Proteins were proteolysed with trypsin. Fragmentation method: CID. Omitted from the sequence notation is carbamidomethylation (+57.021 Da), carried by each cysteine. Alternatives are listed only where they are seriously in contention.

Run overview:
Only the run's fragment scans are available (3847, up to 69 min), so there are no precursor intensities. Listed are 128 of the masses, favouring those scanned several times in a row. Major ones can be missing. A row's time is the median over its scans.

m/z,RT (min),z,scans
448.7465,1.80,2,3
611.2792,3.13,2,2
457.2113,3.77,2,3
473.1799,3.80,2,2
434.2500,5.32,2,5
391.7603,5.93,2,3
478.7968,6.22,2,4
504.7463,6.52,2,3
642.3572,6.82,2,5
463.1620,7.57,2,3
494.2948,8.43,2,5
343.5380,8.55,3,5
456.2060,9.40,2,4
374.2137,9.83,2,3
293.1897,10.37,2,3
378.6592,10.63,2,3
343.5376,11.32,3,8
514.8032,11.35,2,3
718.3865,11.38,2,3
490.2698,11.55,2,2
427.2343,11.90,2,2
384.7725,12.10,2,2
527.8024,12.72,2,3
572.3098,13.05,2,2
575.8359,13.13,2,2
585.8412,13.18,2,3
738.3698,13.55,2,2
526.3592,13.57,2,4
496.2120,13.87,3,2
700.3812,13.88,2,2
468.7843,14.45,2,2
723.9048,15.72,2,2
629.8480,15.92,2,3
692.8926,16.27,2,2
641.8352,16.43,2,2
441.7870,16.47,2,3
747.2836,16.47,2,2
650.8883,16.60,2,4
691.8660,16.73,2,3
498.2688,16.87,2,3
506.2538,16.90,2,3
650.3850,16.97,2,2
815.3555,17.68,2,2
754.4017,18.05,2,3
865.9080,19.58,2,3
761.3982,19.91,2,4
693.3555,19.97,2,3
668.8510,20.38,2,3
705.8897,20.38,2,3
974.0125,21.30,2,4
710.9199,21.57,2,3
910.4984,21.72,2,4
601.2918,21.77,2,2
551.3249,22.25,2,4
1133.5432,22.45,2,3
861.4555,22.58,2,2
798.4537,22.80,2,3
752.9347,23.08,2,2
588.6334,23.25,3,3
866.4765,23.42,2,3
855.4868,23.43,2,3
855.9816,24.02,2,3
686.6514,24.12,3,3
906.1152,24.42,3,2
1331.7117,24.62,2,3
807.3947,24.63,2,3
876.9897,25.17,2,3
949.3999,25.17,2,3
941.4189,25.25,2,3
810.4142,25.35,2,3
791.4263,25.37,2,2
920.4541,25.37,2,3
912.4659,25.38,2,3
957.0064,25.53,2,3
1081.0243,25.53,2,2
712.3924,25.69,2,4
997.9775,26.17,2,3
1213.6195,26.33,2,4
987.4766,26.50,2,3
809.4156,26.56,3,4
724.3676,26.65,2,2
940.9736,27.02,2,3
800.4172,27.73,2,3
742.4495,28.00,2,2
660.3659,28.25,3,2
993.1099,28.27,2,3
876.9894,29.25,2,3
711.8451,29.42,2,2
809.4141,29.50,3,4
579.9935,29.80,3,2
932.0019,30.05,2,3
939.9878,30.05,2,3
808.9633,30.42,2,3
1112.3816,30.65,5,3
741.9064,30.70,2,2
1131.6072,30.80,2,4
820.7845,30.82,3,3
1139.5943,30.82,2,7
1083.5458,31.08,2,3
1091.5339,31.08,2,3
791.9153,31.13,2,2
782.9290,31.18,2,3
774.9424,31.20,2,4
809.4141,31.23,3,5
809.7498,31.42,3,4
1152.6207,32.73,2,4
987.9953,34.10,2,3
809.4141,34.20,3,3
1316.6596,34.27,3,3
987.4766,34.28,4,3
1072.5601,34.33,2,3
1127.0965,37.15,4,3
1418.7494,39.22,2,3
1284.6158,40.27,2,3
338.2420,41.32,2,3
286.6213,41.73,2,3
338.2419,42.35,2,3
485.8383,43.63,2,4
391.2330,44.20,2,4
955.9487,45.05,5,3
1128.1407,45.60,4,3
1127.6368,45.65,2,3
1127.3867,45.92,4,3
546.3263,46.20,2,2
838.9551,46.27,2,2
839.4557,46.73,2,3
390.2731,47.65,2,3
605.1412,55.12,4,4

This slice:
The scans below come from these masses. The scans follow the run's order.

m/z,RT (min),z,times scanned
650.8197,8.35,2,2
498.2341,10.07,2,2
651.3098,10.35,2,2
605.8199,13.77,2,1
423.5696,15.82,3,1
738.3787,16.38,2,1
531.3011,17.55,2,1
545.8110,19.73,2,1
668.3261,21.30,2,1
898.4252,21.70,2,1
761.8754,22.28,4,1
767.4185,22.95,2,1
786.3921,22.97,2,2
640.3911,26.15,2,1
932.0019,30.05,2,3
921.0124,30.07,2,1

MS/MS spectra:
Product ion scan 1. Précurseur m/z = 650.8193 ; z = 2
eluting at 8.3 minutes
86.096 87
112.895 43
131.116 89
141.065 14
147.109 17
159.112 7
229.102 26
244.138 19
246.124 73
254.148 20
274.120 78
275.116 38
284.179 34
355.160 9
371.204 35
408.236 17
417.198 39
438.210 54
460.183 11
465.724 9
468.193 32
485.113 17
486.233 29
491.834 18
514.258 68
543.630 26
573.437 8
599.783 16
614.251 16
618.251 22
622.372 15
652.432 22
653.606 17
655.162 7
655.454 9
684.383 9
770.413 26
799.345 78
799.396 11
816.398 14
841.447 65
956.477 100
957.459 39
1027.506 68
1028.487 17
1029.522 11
Peak annotations:
147.109: y1 +K
371.204: y3 +SH
770.413: y7
841.447: y8 +A
956.477: y9 +D
1027.506: y10 +A
514.258: y10++
274.120: b2 +LC
460.183: b4 +AD
618.251: b6 +AS
816.398: b8 +VV
246.124: a2
438.210: int(VNSH)
86.096: immonium L/I
Potential peptides: {"LCADASVVNSHK": "almost certain"}

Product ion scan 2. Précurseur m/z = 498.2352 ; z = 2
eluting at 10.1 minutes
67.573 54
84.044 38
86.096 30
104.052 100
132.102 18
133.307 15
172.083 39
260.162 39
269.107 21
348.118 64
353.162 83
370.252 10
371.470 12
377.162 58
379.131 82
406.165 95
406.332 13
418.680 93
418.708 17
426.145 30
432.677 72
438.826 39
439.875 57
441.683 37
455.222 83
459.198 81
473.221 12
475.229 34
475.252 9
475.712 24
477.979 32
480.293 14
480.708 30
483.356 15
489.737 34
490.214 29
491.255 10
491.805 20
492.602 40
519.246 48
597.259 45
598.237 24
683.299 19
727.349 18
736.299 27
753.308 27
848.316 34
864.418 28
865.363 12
Peak annotations:
132.102: y1 +L
260.162: y2 +Q
727.349: y6
864.418: y7 +H
269.107: b2 +MH
406.165: b3 +H
519.246: b4 +I
736.299: b6 +GC
432.677: b7++ +Q
459.198: y4-H2O
491.255: a4
84.044: immonium Q-NH3
86.096: immonium L/I
104.052: immonium M
Potential peptides: {"MHHIGCQL": "highly likely"}

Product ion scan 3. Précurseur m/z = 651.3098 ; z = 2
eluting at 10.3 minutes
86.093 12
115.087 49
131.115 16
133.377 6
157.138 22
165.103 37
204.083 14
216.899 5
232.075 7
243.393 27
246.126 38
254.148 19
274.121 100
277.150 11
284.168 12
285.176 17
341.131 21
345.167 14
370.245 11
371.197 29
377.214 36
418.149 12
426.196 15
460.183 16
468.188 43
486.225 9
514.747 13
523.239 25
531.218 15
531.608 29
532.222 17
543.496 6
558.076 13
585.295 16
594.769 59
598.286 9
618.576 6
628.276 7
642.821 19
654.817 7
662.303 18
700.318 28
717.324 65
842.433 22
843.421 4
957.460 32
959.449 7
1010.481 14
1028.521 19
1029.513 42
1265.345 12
Peak annotations:
284.168: y2 +HK
371.197: y3 +S
486.225: y4 +D
585.295: y5 +V
717.324: b7
Potential peptides: {"APKM[Oxidation]ESGVDSHK": "highly likely"}

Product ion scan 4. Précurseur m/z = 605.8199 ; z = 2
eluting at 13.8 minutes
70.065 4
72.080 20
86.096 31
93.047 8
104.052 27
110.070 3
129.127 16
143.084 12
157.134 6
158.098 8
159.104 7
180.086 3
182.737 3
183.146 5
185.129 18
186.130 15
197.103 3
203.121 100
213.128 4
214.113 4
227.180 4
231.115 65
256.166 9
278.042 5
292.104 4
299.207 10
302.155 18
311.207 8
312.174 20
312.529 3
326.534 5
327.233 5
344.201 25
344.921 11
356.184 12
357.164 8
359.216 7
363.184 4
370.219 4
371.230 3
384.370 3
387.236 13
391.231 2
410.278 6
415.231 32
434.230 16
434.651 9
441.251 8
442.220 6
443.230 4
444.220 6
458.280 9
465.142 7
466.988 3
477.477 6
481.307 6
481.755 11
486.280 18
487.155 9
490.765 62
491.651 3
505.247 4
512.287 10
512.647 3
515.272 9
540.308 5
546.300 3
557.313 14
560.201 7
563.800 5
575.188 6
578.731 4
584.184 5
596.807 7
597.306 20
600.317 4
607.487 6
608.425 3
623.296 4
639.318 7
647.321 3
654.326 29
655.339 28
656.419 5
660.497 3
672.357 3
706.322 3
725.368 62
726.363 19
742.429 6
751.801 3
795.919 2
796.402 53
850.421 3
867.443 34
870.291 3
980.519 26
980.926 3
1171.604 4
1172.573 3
Peak annotations: -
Potential peptides: unknown

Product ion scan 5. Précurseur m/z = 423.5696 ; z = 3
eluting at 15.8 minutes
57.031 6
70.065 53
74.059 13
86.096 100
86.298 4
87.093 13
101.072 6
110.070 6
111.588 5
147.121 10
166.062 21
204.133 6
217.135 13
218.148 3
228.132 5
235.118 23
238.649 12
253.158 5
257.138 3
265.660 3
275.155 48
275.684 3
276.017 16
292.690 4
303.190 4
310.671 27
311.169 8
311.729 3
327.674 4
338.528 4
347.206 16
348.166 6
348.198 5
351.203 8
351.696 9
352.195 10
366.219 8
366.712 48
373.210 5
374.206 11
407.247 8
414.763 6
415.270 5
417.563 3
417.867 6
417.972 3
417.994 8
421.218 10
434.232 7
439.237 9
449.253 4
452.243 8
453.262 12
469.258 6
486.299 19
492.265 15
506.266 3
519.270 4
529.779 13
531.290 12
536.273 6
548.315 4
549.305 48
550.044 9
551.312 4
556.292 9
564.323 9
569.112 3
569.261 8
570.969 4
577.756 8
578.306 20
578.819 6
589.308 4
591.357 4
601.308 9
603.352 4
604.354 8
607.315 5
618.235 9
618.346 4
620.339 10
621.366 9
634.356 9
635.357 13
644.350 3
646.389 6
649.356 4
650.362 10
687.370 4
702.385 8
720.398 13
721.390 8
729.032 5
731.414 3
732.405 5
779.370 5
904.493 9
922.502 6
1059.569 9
Peak annotations:
74.059: y1++ +K
204.133: y2 +G
351.203: y3 +F
452.243: y4 +T
549.305: y5 +P
275.155: y5++
620.339: y6 +A
310.671: y6++
721.390: y7 +T
529.779: y10++ +HTV
578.306: y11++ +P
348.198: b3 +IPH
449.253: b4 +T
548.315: b5 +V
649.356: b6 +T
720.398: b7 +A
434.232: y4-H2O
531.290: y5-H2O
352.195: y7-H2O++
904.493: y9-NH3
265.660: b5-H2O++
702.385: b7-H2O
351.696: b7-H2O++
621.366: a6
417.563: precursor-H2O+++
235.118: int(PH)
607.315: int(PHTVTA)
70.065: immonium P
86.096: immonium L/I
110.070: immonium H
Potential peptides: {"IPHTVTAPTFGK": "almost certain"}

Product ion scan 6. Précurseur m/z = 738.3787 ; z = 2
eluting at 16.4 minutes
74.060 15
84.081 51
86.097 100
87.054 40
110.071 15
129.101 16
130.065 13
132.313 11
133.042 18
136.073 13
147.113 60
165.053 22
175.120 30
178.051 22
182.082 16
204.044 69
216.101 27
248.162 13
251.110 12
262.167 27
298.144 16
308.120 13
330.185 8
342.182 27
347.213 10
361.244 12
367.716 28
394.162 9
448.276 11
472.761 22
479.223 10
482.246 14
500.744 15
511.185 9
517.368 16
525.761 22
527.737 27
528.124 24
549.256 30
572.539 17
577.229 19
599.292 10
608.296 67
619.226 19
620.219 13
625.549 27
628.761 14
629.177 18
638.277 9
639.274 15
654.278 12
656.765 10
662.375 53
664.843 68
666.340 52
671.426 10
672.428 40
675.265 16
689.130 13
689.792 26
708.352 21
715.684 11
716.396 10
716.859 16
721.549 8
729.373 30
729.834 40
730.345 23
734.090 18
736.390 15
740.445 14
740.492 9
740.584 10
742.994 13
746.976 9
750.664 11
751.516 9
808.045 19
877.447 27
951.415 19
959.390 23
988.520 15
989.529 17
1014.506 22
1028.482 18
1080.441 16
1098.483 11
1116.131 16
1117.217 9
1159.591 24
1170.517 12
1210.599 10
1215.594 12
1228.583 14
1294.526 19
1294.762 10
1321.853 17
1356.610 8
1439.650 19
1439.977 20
Peak annotations:
147.113: y1 +K
248.162: y2 +T
361.244: y3 +L
448.276: y4 +S
877.447: y8
1014.506: y9 +H
1215.594: y12 +GGS
608.296: y12++
664.843: y13++ +L
599.292: b6
1028.482: b10
1228.583: b12 +SL
129.101: y1-H2O
1098.483: b11-NH3
549.256: b11-H2O++
1210.599: b12-H2O
729.373: precursor-H2O++
74.060: immonium T
84.081: immonium K-NH3
86.097: immonium L/I
87.054: immonium N
110.071: immonium H
Potential peptides: {"FLGGSHDNSISLTK": "almost certain"}

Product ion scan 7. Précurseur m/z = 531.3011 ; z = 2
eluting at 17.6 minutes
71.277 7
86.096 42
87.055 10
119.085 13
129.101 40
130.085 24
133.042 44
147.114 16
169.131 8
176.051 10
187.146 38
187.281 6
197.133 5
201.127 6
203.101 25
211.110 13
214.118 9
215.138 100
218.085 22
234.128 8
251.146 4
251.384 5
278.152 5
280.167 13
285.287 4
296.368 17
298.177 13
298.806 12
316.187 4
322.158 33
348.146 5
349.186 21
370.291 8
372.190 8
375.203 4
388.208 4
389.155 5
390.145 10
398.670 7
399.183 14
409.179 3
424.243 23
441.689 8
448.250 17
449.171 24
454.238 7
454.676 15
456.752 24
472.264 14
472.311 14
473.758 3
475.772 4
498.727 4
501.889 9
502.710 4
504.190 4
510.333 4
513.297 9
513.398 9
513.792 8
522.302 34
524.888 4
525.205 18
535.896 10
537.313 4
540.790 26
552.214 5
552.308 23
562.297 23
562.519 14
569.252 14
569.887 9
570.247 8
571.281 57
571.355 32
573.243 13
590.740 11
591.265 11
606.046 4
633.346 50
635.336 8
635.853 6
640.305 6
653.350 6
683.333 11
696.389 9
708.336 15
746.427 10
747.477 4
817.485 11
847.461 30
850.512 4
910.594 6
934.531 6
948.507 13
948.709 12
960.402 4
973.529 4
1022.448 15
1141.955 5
Peak annotations:
147.114: y1 +K
278.152: y2 +M
349.186: y3 +A
448.250: y4 +V
562.297: y5 +N
633.346: y6 +A
746.427: y7 +I
847.461: y8 +T
424.243: y8++
948.507: y9 +T
215.138: b2 +IT
316.187: b3 +T
129.101: y1-H2O
130.085: y1-NH3
298.177: b3-H2O
696.389: b7-NH3
187.146: a2
522.302: precursor-H2O++
86.096: immonium L/I
87.055: immonium N
Potential peptides: {"ITTIANVAMK": "almost certain"}

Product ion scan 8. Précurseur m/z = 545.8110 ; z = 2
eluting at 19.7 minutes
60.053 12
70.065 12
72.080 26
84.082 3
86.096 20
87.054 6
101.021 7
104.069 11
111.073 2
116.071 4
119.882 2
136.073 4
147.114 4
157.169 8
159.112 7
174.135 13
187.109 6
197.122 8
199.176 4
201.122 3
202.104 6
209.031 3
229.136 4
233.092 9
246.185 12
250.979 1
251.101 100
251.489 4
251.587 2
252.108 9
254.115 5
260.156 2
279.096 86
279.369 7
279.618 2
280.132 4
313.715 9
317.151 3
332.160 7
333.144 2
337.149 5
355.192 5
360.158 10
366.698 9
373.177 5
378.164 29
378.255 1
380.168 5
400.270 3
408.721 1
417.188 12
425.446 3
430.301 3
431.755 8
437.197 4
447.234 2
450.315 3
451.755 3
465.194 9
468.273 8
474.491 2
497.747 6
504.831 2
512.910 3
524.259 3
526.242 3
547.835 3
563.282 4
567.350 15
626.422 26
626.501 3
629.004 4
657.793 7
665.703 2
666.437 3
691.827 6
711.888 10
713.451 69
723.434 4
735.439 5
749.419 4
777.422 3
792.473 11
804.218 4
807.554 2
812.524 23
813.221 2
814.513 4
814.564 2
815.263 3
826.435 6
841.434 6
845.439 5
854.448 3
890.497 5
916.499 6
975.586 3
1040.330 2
Peak annotations:
147.114: y1 +K
246.185: y2 +V
430.301: y4 +AI
626.422: y6 +PV
313.715: y6++
713.451: y7 +S
812.524: y8 +V
975.586: y9 +Y
279.096: b2 +DY
378.164: b3 +V
465.194: b4 +S
845.439: b8
360.158: b3-H2O
251.101: a2
159.112: int(VS-CO)
187.109: int(VS)
70.065: immonium P
72.080: immonium V
84.082: immonium K-NH3
86.096: immonium L/I
136.073: immonium Y
Potential peptides: {"DYVSPVAIVK": "almost certain"}

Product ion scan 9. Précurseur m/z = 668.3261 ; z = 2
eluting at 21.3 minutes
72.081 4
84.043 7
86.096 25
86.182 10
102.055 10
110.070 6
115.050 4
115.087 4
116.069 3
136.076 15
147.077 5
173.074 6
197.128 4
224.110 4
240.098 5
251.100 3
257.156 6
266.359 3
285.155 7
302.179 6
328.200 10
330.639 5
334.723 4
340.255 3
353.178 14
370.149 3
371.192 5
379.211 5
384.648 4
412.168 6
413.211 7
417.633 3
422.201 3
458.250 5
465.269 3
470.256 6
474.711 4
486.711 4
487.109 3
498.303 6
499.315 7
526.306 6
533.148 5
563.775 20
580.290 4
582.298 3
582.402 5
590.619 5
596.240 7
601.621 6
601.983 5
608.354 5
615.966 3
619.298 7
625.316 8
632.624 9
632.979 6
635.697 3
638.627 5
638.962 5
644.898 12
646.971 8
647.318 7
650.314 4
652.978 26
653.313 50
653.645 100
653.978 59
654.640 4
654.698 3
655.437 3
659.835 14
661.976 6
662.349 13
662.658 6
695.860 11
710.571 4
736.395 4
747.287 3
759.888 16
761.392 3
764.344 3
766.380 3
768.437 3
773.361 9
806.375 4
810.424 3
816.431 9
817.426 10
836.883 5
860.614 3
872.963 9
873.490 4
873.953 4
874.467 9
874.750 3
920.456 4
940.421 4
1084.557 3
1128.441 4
Peak annotations: -
Potential peptides: not identified

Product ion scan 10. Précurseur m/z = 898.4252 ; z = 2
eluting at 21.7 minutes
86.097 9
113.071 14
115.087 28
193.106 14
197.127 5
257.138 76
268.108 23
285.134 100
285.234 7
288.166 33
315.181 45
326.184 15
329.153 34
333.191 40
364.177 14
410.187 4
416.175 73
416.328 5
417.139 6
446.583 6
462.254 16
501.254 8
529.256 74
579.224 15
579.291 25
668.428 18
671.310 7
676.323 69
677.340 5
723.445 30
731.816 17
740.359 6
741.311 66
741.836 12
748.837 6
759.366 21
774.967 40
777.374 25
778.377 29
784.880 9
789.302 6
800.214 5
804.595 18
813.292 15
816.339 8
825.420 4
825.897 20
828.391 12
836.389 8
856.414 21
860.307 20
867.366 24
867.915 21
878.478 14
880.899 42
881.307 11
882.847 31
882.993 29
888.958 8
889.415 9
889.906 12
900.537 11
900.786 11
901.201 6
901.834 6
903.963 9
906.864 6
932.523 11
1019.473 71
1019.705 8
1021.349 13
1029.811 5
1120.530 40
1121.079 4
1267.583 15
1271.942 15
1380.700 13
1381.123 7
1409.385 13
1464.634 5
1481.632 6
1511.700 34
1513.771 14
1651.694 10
Peak annotations:
333.191: y2 +WK
1019.473: y9
1120.530: y10 +T
1267.583: y11 +F
1380.700: y12 +L
1511.700: y13 +M
285.134: b2 +FH
416.175: b3 +M
529.256: b4 +L
676.323: b5 +F
777.374: b6 +T
315.181: y2-H2O
759.366: b6-H2O
856.414: b7-H2O
257.138: a2
889.415: precursor-H2O++
889.906: precursor-NH3++
86.097: immonium L/I
Potential peptides: {"FHMLFTPSEQSSAWK": "highly likely"}

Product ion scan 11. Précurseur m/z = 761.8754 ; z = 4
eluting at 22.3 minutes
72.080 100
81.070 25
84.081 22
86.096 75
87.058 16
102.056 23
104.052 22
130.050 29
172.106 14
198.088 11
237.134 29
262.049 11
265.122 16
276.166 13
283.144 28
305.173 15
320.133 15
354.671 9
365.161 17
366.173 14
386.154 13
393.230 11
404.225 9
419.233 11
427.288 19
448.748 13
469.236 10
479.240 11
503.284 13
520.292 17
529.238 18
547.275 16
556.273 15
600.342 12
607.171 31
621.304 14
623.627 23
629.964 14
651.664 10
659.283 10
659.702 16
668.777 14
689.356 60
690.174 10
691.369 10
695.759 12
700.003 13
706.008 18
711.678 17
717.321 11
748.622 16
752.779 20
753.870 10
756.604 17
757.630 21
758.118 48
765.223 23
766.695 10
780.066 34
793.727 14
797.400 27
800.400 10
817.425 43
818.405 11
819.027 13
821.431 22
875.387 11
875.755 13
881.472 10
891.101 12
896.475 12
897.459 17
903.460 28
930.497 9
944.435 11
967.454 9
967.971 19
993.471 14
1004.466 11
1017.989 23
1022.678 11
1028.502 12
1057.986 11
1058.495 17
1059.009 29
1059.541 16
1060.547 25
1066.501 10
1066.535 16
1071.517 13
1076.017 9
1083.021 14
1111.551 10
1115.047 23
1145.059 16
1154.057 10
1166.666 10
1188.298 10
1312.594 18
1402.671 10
Peak annotations:
276.166: y2 +TR
404.225: y3 +Q
503.284: y4 +V
689.356: y6 +GE
817.425: y7 +Q
930.497: y8 +I
1059.541: y9 +E
821.431: y14++
1017.989: y17++ +TEY
237.134: b2 +VH
305.173: b6++
797.400: b8 +MG
896.475: b9 +V
1111.551: b11 +NT
556.273: b11++
993.471: b18++
1057.986: b19++ +E
800.400: y7-NH3
1066.501: y18-NH3++
419.233: b4-H2O
547.275: b11-H2O++
757.630: precursor-NH3++++
72.080: immonium V
86.096: immonium L/I
102.056: immonium E
104.052: immonium M
1058.495: b19++ isotope
Potential peptides: {"VHTVATMGVNTEYFQHAVEIQGEVQTR": "almost certain"}

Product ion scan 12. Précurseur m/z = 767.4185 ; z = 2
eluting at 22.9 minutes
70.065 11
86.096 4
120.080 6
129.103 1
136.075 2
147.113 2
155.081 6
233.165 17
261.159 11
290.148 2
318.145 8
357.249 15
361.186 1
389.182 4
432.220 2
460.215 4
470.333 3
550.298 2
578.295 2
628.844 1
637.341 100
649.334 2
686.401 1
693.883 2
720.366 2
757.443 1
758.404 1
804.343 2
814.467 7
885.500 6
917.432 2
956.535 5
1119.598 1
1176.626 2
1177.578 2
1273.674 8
Peak annotations:
147.113: y1 +K
357.249: y3 +PL
470.333: y4 +L
686.401: y6 +SE
757.443: y7 +A
814.467: y8 +G
885.500: y9 +A
956.535: y10 +A
1119.598: y11 +Y
1176.626: y12 +G
1273.674: y13 +P
637.341: y13++
693.883: y14++ +L
261.159: b2 +FL
578.295: b5 +PGY
649.334: b6 +A
720.366: b7 +A
1177.578: b12
129.103: y1-H2O
233.165: a2
550.298: a5
758.404: precursor-H2O++
155.081: int(PG)
318.145: int(PGY)
389.182: int(PGYA)
460.215: int(PGYAA)
70.065: immonium P
86.096: immonium L/I
120.080: immonium F
136.075: immonium Y
Potential peptides: {"FLPGYAAGASELPLK": "almost certain"}

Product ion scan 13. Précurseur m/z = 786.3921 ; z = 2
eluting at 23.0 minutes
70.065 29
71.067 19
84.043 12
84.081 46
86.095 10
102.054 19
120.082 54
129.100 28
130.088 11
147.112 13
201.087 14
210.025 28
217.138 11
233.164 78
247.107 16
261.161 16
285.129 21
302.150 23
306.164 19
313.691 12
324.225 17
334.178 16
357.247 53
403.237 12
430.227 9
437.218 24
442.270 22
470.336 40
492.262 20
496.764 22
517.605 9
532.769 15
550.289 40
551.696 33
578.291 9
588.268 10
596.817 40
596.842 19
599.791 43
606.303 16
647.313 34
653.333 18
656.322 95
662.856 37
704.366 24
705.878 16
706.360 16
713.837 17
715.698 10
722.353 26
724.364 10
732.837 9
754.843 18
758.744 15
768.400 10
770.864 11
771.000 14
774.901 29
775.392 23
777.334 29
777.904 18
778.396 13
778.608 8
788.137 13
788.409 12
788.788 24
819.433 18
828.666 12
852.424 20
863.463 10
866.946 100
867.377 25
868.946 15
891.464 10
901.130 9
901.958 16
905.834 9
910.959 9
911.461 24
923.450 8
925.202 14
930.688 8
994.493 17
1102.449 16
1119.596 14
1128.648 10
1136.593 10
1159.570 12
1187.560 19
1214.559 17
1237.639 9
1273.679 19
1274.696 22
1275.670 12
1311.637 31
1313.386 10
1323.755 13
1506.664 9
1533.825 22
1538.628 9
Relative to scan 12, this peptide measures about 37.95 Da heavier. Recurring here: that scan's b2, b5, y1, y3 and y4. Shifted by that mass: that scan's y6 to 724.364, y8 to 852.424, y9 to 923.450, y10 to 994.493, y12 to 1214.559.
Peak annotations:
147.112: y1 +K
357.247: y3 +PL
470.336: y4 +L
724.364: y6 +SE[Cation:Ca]
852.424: y8 +GA
923.450: y9 +A
994.493: y10 +A
1214.559: y12 +GY
1311.637: y13 +P
656.322: y13++
261.161: b2 +FL
578.291: b5 +PGY
1102.449: b11
130.088: y1-NH3
647.313: y13-H2O++
233.164: a2
70.065: immonium P
84.081: immonium K-NH3
86.095: immonium L/I
120.082: immonium F
Potential peptides: {"FLPGYAAGASELPLK, carrying a calcium ion in place of two protons (+37.947 Da) at an undetermined site": "highly likely"}

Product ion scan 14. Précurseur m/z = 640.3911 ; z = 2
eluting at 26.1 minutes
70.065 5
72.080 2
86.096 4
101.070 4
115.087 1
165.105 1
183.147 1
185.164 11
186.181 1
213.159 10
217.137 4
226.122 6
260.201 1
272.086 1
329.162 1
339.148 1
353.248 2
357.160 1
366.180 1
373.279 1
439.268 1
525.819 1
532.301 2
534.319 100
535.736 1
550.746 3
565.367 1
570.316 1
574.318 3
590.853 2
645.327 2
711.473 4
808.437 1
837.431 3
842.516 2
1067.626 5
Peak annotations:
260.201: y2 +IK
373.279: y3 +L
711.473: y6 +PLQ
842.516: y7 +M
1067.626: y9 +PQ
534.319: y9++
590.853: y10++ +L
213.159: b2 +VL
185.164: a2
357.160: int(PQM)
565.367: int(PLQLI)
70.065: immonium P
72.080: immonium V
86.096: immonium L/I
101.070: immonium Q
Potential peptides: {"VLPQMPLQLIK": "almost certain"}

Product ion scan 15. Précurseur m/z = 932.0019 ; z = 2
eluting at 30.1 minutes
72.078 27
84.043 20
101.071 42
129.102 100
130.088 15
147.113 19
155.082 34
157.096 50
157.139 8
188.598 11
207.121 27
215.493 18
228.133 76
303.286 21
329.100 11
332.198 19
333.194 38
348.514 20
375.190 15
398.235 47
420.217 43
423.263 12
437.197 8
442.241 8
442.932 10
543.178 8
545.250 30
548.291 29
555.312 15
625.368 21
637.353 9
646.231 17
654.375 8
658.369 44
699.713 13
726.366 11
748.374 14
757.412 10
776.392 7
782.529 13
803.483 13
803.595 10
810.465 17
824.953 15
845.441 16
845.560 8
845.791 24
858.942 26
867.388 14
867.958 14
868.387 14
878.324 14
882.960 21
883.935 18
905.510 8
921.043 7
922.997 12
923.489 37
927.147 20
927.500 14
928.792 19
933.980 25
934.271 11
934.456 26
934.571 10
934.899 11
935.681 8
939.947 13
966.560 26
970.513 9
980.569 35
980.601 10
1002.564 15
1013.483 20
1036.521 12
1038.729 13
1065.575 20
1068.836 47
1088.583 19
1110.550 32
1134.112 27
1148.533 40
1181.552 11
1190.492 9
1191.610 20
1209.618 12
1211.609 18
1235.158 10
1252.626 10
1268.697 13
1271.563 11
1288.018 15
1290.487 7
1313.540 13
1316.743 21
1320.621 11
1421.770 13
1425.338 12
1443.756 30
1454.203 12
Peak annotations:
147.113: y1 +K
333.194: y2 +W
548.291: y4 +TN
1110.550: y9
1209.618: y10 +V
1421.770: y12 +LV
824.953: y14++ +VQ
555.312: b5
654.375: b6 +V
980.569: b9 +VVQ
129.102: y1-H2O
130.088: y1-NH3
1191.610: y10-H2O
637.353: b6-NH3
922.997: precursor-H2O++
923.489: precursor-NH3++
72.078: immonium V
84.043: immonium Q-NH3
101.071: immonium Q
Potential peptides: {"VDVQLVVVQLAETNWK + a sodium ion in place of a proton (+21.982 Da) (site open)": "highly likely"}

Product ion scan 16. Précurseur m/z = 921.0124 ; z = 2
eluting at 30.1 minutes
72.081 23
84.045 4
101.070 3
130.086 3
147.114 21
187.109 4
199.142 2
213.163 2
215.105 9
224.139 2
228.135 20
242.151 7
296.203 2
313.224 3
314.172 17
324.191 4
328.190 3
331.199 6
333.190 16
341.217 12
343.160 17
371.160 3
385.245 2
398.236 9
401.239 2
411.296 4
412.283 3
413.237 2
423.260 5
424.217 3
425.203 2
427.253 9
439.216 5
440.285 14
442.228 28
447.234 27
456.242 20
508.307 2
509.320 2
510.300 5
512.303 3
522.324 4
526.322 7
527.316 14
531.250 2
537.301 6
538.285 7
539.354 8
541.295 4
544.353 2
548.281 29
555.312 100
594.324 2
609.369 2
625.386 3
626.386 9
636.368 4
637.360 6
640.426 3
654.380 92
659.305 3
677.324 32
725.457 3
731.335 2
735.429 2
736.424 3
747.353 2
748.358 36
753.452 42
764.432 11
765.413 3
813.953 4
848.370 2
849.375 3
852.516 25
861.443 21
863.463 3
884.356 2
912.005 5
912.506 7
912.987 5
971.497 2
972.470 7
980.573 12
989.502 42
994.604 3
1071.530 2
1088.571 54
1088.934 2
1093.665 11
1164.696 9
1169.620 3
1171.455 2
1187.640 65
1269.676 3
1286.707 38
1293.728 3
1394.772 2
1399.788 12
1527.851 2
Relative to scan 15, the neutral mass is about 21.98 Da lighter. The peaks in common include that scan's b5, b6, b9, y1, y2 and y4. Shifted by that mass, divided by the ion's charge: that scan's y9 to 1088.571, y10 to 1187.640, y12 to 1399.788, y14++ to 813.953.
Peak annotations:
147.114: y1 +K
333.190: y2 +W
447.234: y3 +N
548.281: y4 +T
677.324: y5 +E
748.358: y6 +A
861.443: y7 +L
989.502: y8 +Q
1088.571: y9 +V
1187.640: y10 +V
594.324: y10++
1286.707: y11 +V
1399.788: y12 +L
1527.851: y13 +Q
764.432: y13++
813.953: y14++ +V
215.105: b2 +VD
314.172: b3 +V
442.228: b4 +Q
555.312: b5 +L
654.380: b6 +V
753.452: b7 +V
852.516: b8 +V
980.573: b9 +Q
1093.665: b10 +L
1164.696: b11 +A
1293.728: b12 +E
1394.772: b13 +T
130.086: y1-NH3
531.250: y4-NH3
659.305: y5-H2O
731.335: y6-NH3
971.497: y8-H2O
972.470: y8-NH3
1169.620: y10-H2O
1269.676: y11-NH3
424.217: b4-H2O
425.203: b4-NH3
537.301: b5-H2O
538.285: b5-NH3
636.368: b6-H2O
637.360: b6-NH3
736.424: b7-NH3
187.109: a2
527.316: a5
626.386: a6
725.457: a7
912.005: precursor-H2O++
912.506: precursor-NH3++
199.142: int(VV)
228.135: int(VQ)
242.151: int(QL)
341.217: int(VQL)
343.160: int(DVQ)
411.296: int(LVVV)
440.285: int(VQLV)
456.242: int(DVQL)
72.081: immonium V
84.045: immonium E-H2O
101.070: immonium Q
Potential peptides: {"VDVQLVVVQLAETNWK": "almost certain"}

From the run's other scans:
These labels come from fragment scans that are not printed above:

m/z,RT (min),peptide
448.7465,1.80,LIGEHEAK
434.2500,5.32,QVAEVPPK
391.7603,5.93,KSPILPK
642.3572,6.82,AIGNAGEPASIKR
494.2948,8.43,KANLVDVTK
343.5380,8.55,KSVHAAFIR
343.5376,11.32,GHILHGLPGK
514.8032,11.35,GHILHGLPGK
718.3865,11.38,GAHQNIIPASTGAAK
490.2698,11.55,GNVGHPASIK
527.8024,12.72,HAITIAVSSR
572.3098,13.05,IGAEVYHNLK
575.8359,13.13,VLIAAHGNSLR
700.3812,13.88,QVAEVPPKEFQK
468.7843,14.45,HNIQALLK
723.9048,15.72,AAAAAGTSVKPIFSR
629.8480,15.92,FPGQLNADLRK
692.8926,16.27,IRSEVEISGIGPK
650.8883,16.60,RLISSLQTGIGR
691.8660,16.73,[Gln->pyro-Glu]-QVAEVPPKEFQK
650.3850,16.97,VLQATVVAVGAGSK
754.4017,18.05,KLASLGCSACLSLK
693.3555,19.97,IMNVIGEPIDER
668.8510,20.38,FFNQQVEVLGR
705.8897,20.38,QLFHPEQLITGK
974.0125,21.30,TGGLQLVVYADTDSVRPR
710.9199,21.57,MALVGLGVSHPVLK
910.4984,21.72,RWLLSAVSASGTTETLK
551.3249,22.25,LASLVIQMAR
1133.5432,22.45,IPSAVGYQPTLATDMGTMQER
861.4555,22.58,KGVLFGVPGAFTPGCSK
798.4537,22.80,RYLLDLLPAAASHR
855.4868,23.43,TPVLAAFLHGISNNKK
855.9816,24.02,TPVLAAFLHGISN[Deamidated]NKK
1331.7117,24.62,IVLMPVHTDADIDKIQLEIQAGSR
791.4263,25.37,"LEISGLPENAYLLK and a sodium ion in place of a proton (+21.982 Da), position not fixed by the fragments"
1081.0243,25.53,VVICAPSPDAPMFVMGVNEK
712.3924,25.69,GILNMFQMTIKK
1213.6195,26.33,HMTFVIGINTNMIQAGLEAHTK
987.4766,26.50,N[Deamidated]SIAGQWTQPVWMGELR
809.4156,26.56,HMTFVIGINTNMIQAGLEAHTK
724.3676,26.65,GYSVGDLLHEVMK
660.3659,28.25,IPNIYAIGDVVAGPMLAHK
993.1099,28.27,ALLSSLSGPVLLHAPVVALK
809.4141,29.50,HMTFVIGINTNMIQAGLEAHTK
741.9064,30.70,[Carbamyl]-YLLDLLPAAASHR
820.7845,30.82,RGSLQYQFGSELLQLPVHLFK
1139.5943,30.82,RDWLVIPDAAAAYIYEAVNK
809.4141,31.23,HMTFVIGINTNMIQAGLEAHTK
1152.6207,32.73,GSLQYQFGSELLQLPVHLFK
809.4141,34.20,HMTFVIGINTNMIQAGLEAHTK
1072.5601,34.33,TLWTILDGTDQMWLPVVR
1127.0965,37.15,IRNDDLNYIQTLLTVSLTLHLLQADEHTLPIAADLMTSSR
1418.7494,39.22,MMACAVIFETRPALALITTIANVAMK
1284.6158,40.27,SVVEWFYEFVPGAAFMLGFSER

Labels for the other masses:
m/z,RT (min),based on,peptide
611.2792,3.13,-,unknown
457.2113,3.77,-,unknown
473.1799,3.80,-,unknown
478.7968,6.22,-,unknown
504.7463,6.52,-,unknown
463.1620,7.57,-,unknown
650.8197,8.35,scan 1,LCADASVVNSHK
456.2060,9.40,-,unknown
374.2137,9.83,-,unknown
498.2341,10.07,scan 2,MHHIGCQL
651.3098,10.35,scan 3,APKM[Oxidation]ESGVDSHK
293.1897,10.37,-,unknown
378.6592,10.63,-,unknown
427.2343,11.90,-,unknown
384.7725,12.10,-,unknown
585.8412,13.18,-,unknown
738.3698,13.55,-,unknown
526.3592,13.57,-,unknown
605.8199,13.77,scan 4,unknown
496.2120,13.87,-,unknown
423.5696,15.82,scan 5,IPHTVTAPTFGK
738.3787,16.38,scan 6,FLGGSHDNSISLTK
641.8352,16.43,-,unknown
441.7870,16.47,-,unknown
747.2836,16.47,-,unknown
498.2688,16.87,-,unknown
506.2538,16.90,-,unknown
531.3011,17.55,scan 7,ITTIANVAMK
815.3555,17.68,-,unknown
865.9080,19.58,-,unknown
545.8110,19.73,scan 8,DYVSPVAIVK
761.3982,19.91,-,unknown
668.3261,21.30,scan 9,unknown
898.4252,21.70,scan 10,FHMLFTPSEQSSAWK
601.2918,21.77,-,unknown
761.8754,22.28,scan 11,VHTVATMGVNTEYFQHAVEIQGEVQTR
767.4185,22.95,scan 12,FLPGYAAGASELPLK
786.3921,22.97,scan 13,FLPGYAAGASELPLK + a calcium ion in place of two protons (+37.947 Da) (site open)
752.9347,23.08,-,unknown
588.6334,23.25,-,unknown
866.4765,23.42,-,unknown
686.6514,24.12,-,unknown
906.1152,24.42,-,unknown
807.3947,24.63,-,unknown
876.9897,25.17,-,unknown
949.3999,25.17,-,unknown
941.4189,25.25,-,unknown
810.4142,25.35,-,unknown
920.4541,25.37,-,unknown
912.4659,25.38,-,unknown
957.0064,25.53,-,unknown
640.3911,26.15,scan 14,VLPQMPLQLIK
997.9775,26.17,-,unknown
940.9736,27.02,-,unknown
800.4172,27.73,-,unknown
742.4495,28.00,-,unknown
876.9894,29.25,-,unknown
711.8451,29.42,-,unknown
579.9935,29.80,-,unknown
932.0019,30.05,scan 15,VDVQLVVVQLAETNWK with a sodium ion in place of a proton (+21.982 Da); the site is not settled
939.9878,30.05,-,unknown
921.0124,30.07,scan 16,VDVQLVVVQLAETNWK
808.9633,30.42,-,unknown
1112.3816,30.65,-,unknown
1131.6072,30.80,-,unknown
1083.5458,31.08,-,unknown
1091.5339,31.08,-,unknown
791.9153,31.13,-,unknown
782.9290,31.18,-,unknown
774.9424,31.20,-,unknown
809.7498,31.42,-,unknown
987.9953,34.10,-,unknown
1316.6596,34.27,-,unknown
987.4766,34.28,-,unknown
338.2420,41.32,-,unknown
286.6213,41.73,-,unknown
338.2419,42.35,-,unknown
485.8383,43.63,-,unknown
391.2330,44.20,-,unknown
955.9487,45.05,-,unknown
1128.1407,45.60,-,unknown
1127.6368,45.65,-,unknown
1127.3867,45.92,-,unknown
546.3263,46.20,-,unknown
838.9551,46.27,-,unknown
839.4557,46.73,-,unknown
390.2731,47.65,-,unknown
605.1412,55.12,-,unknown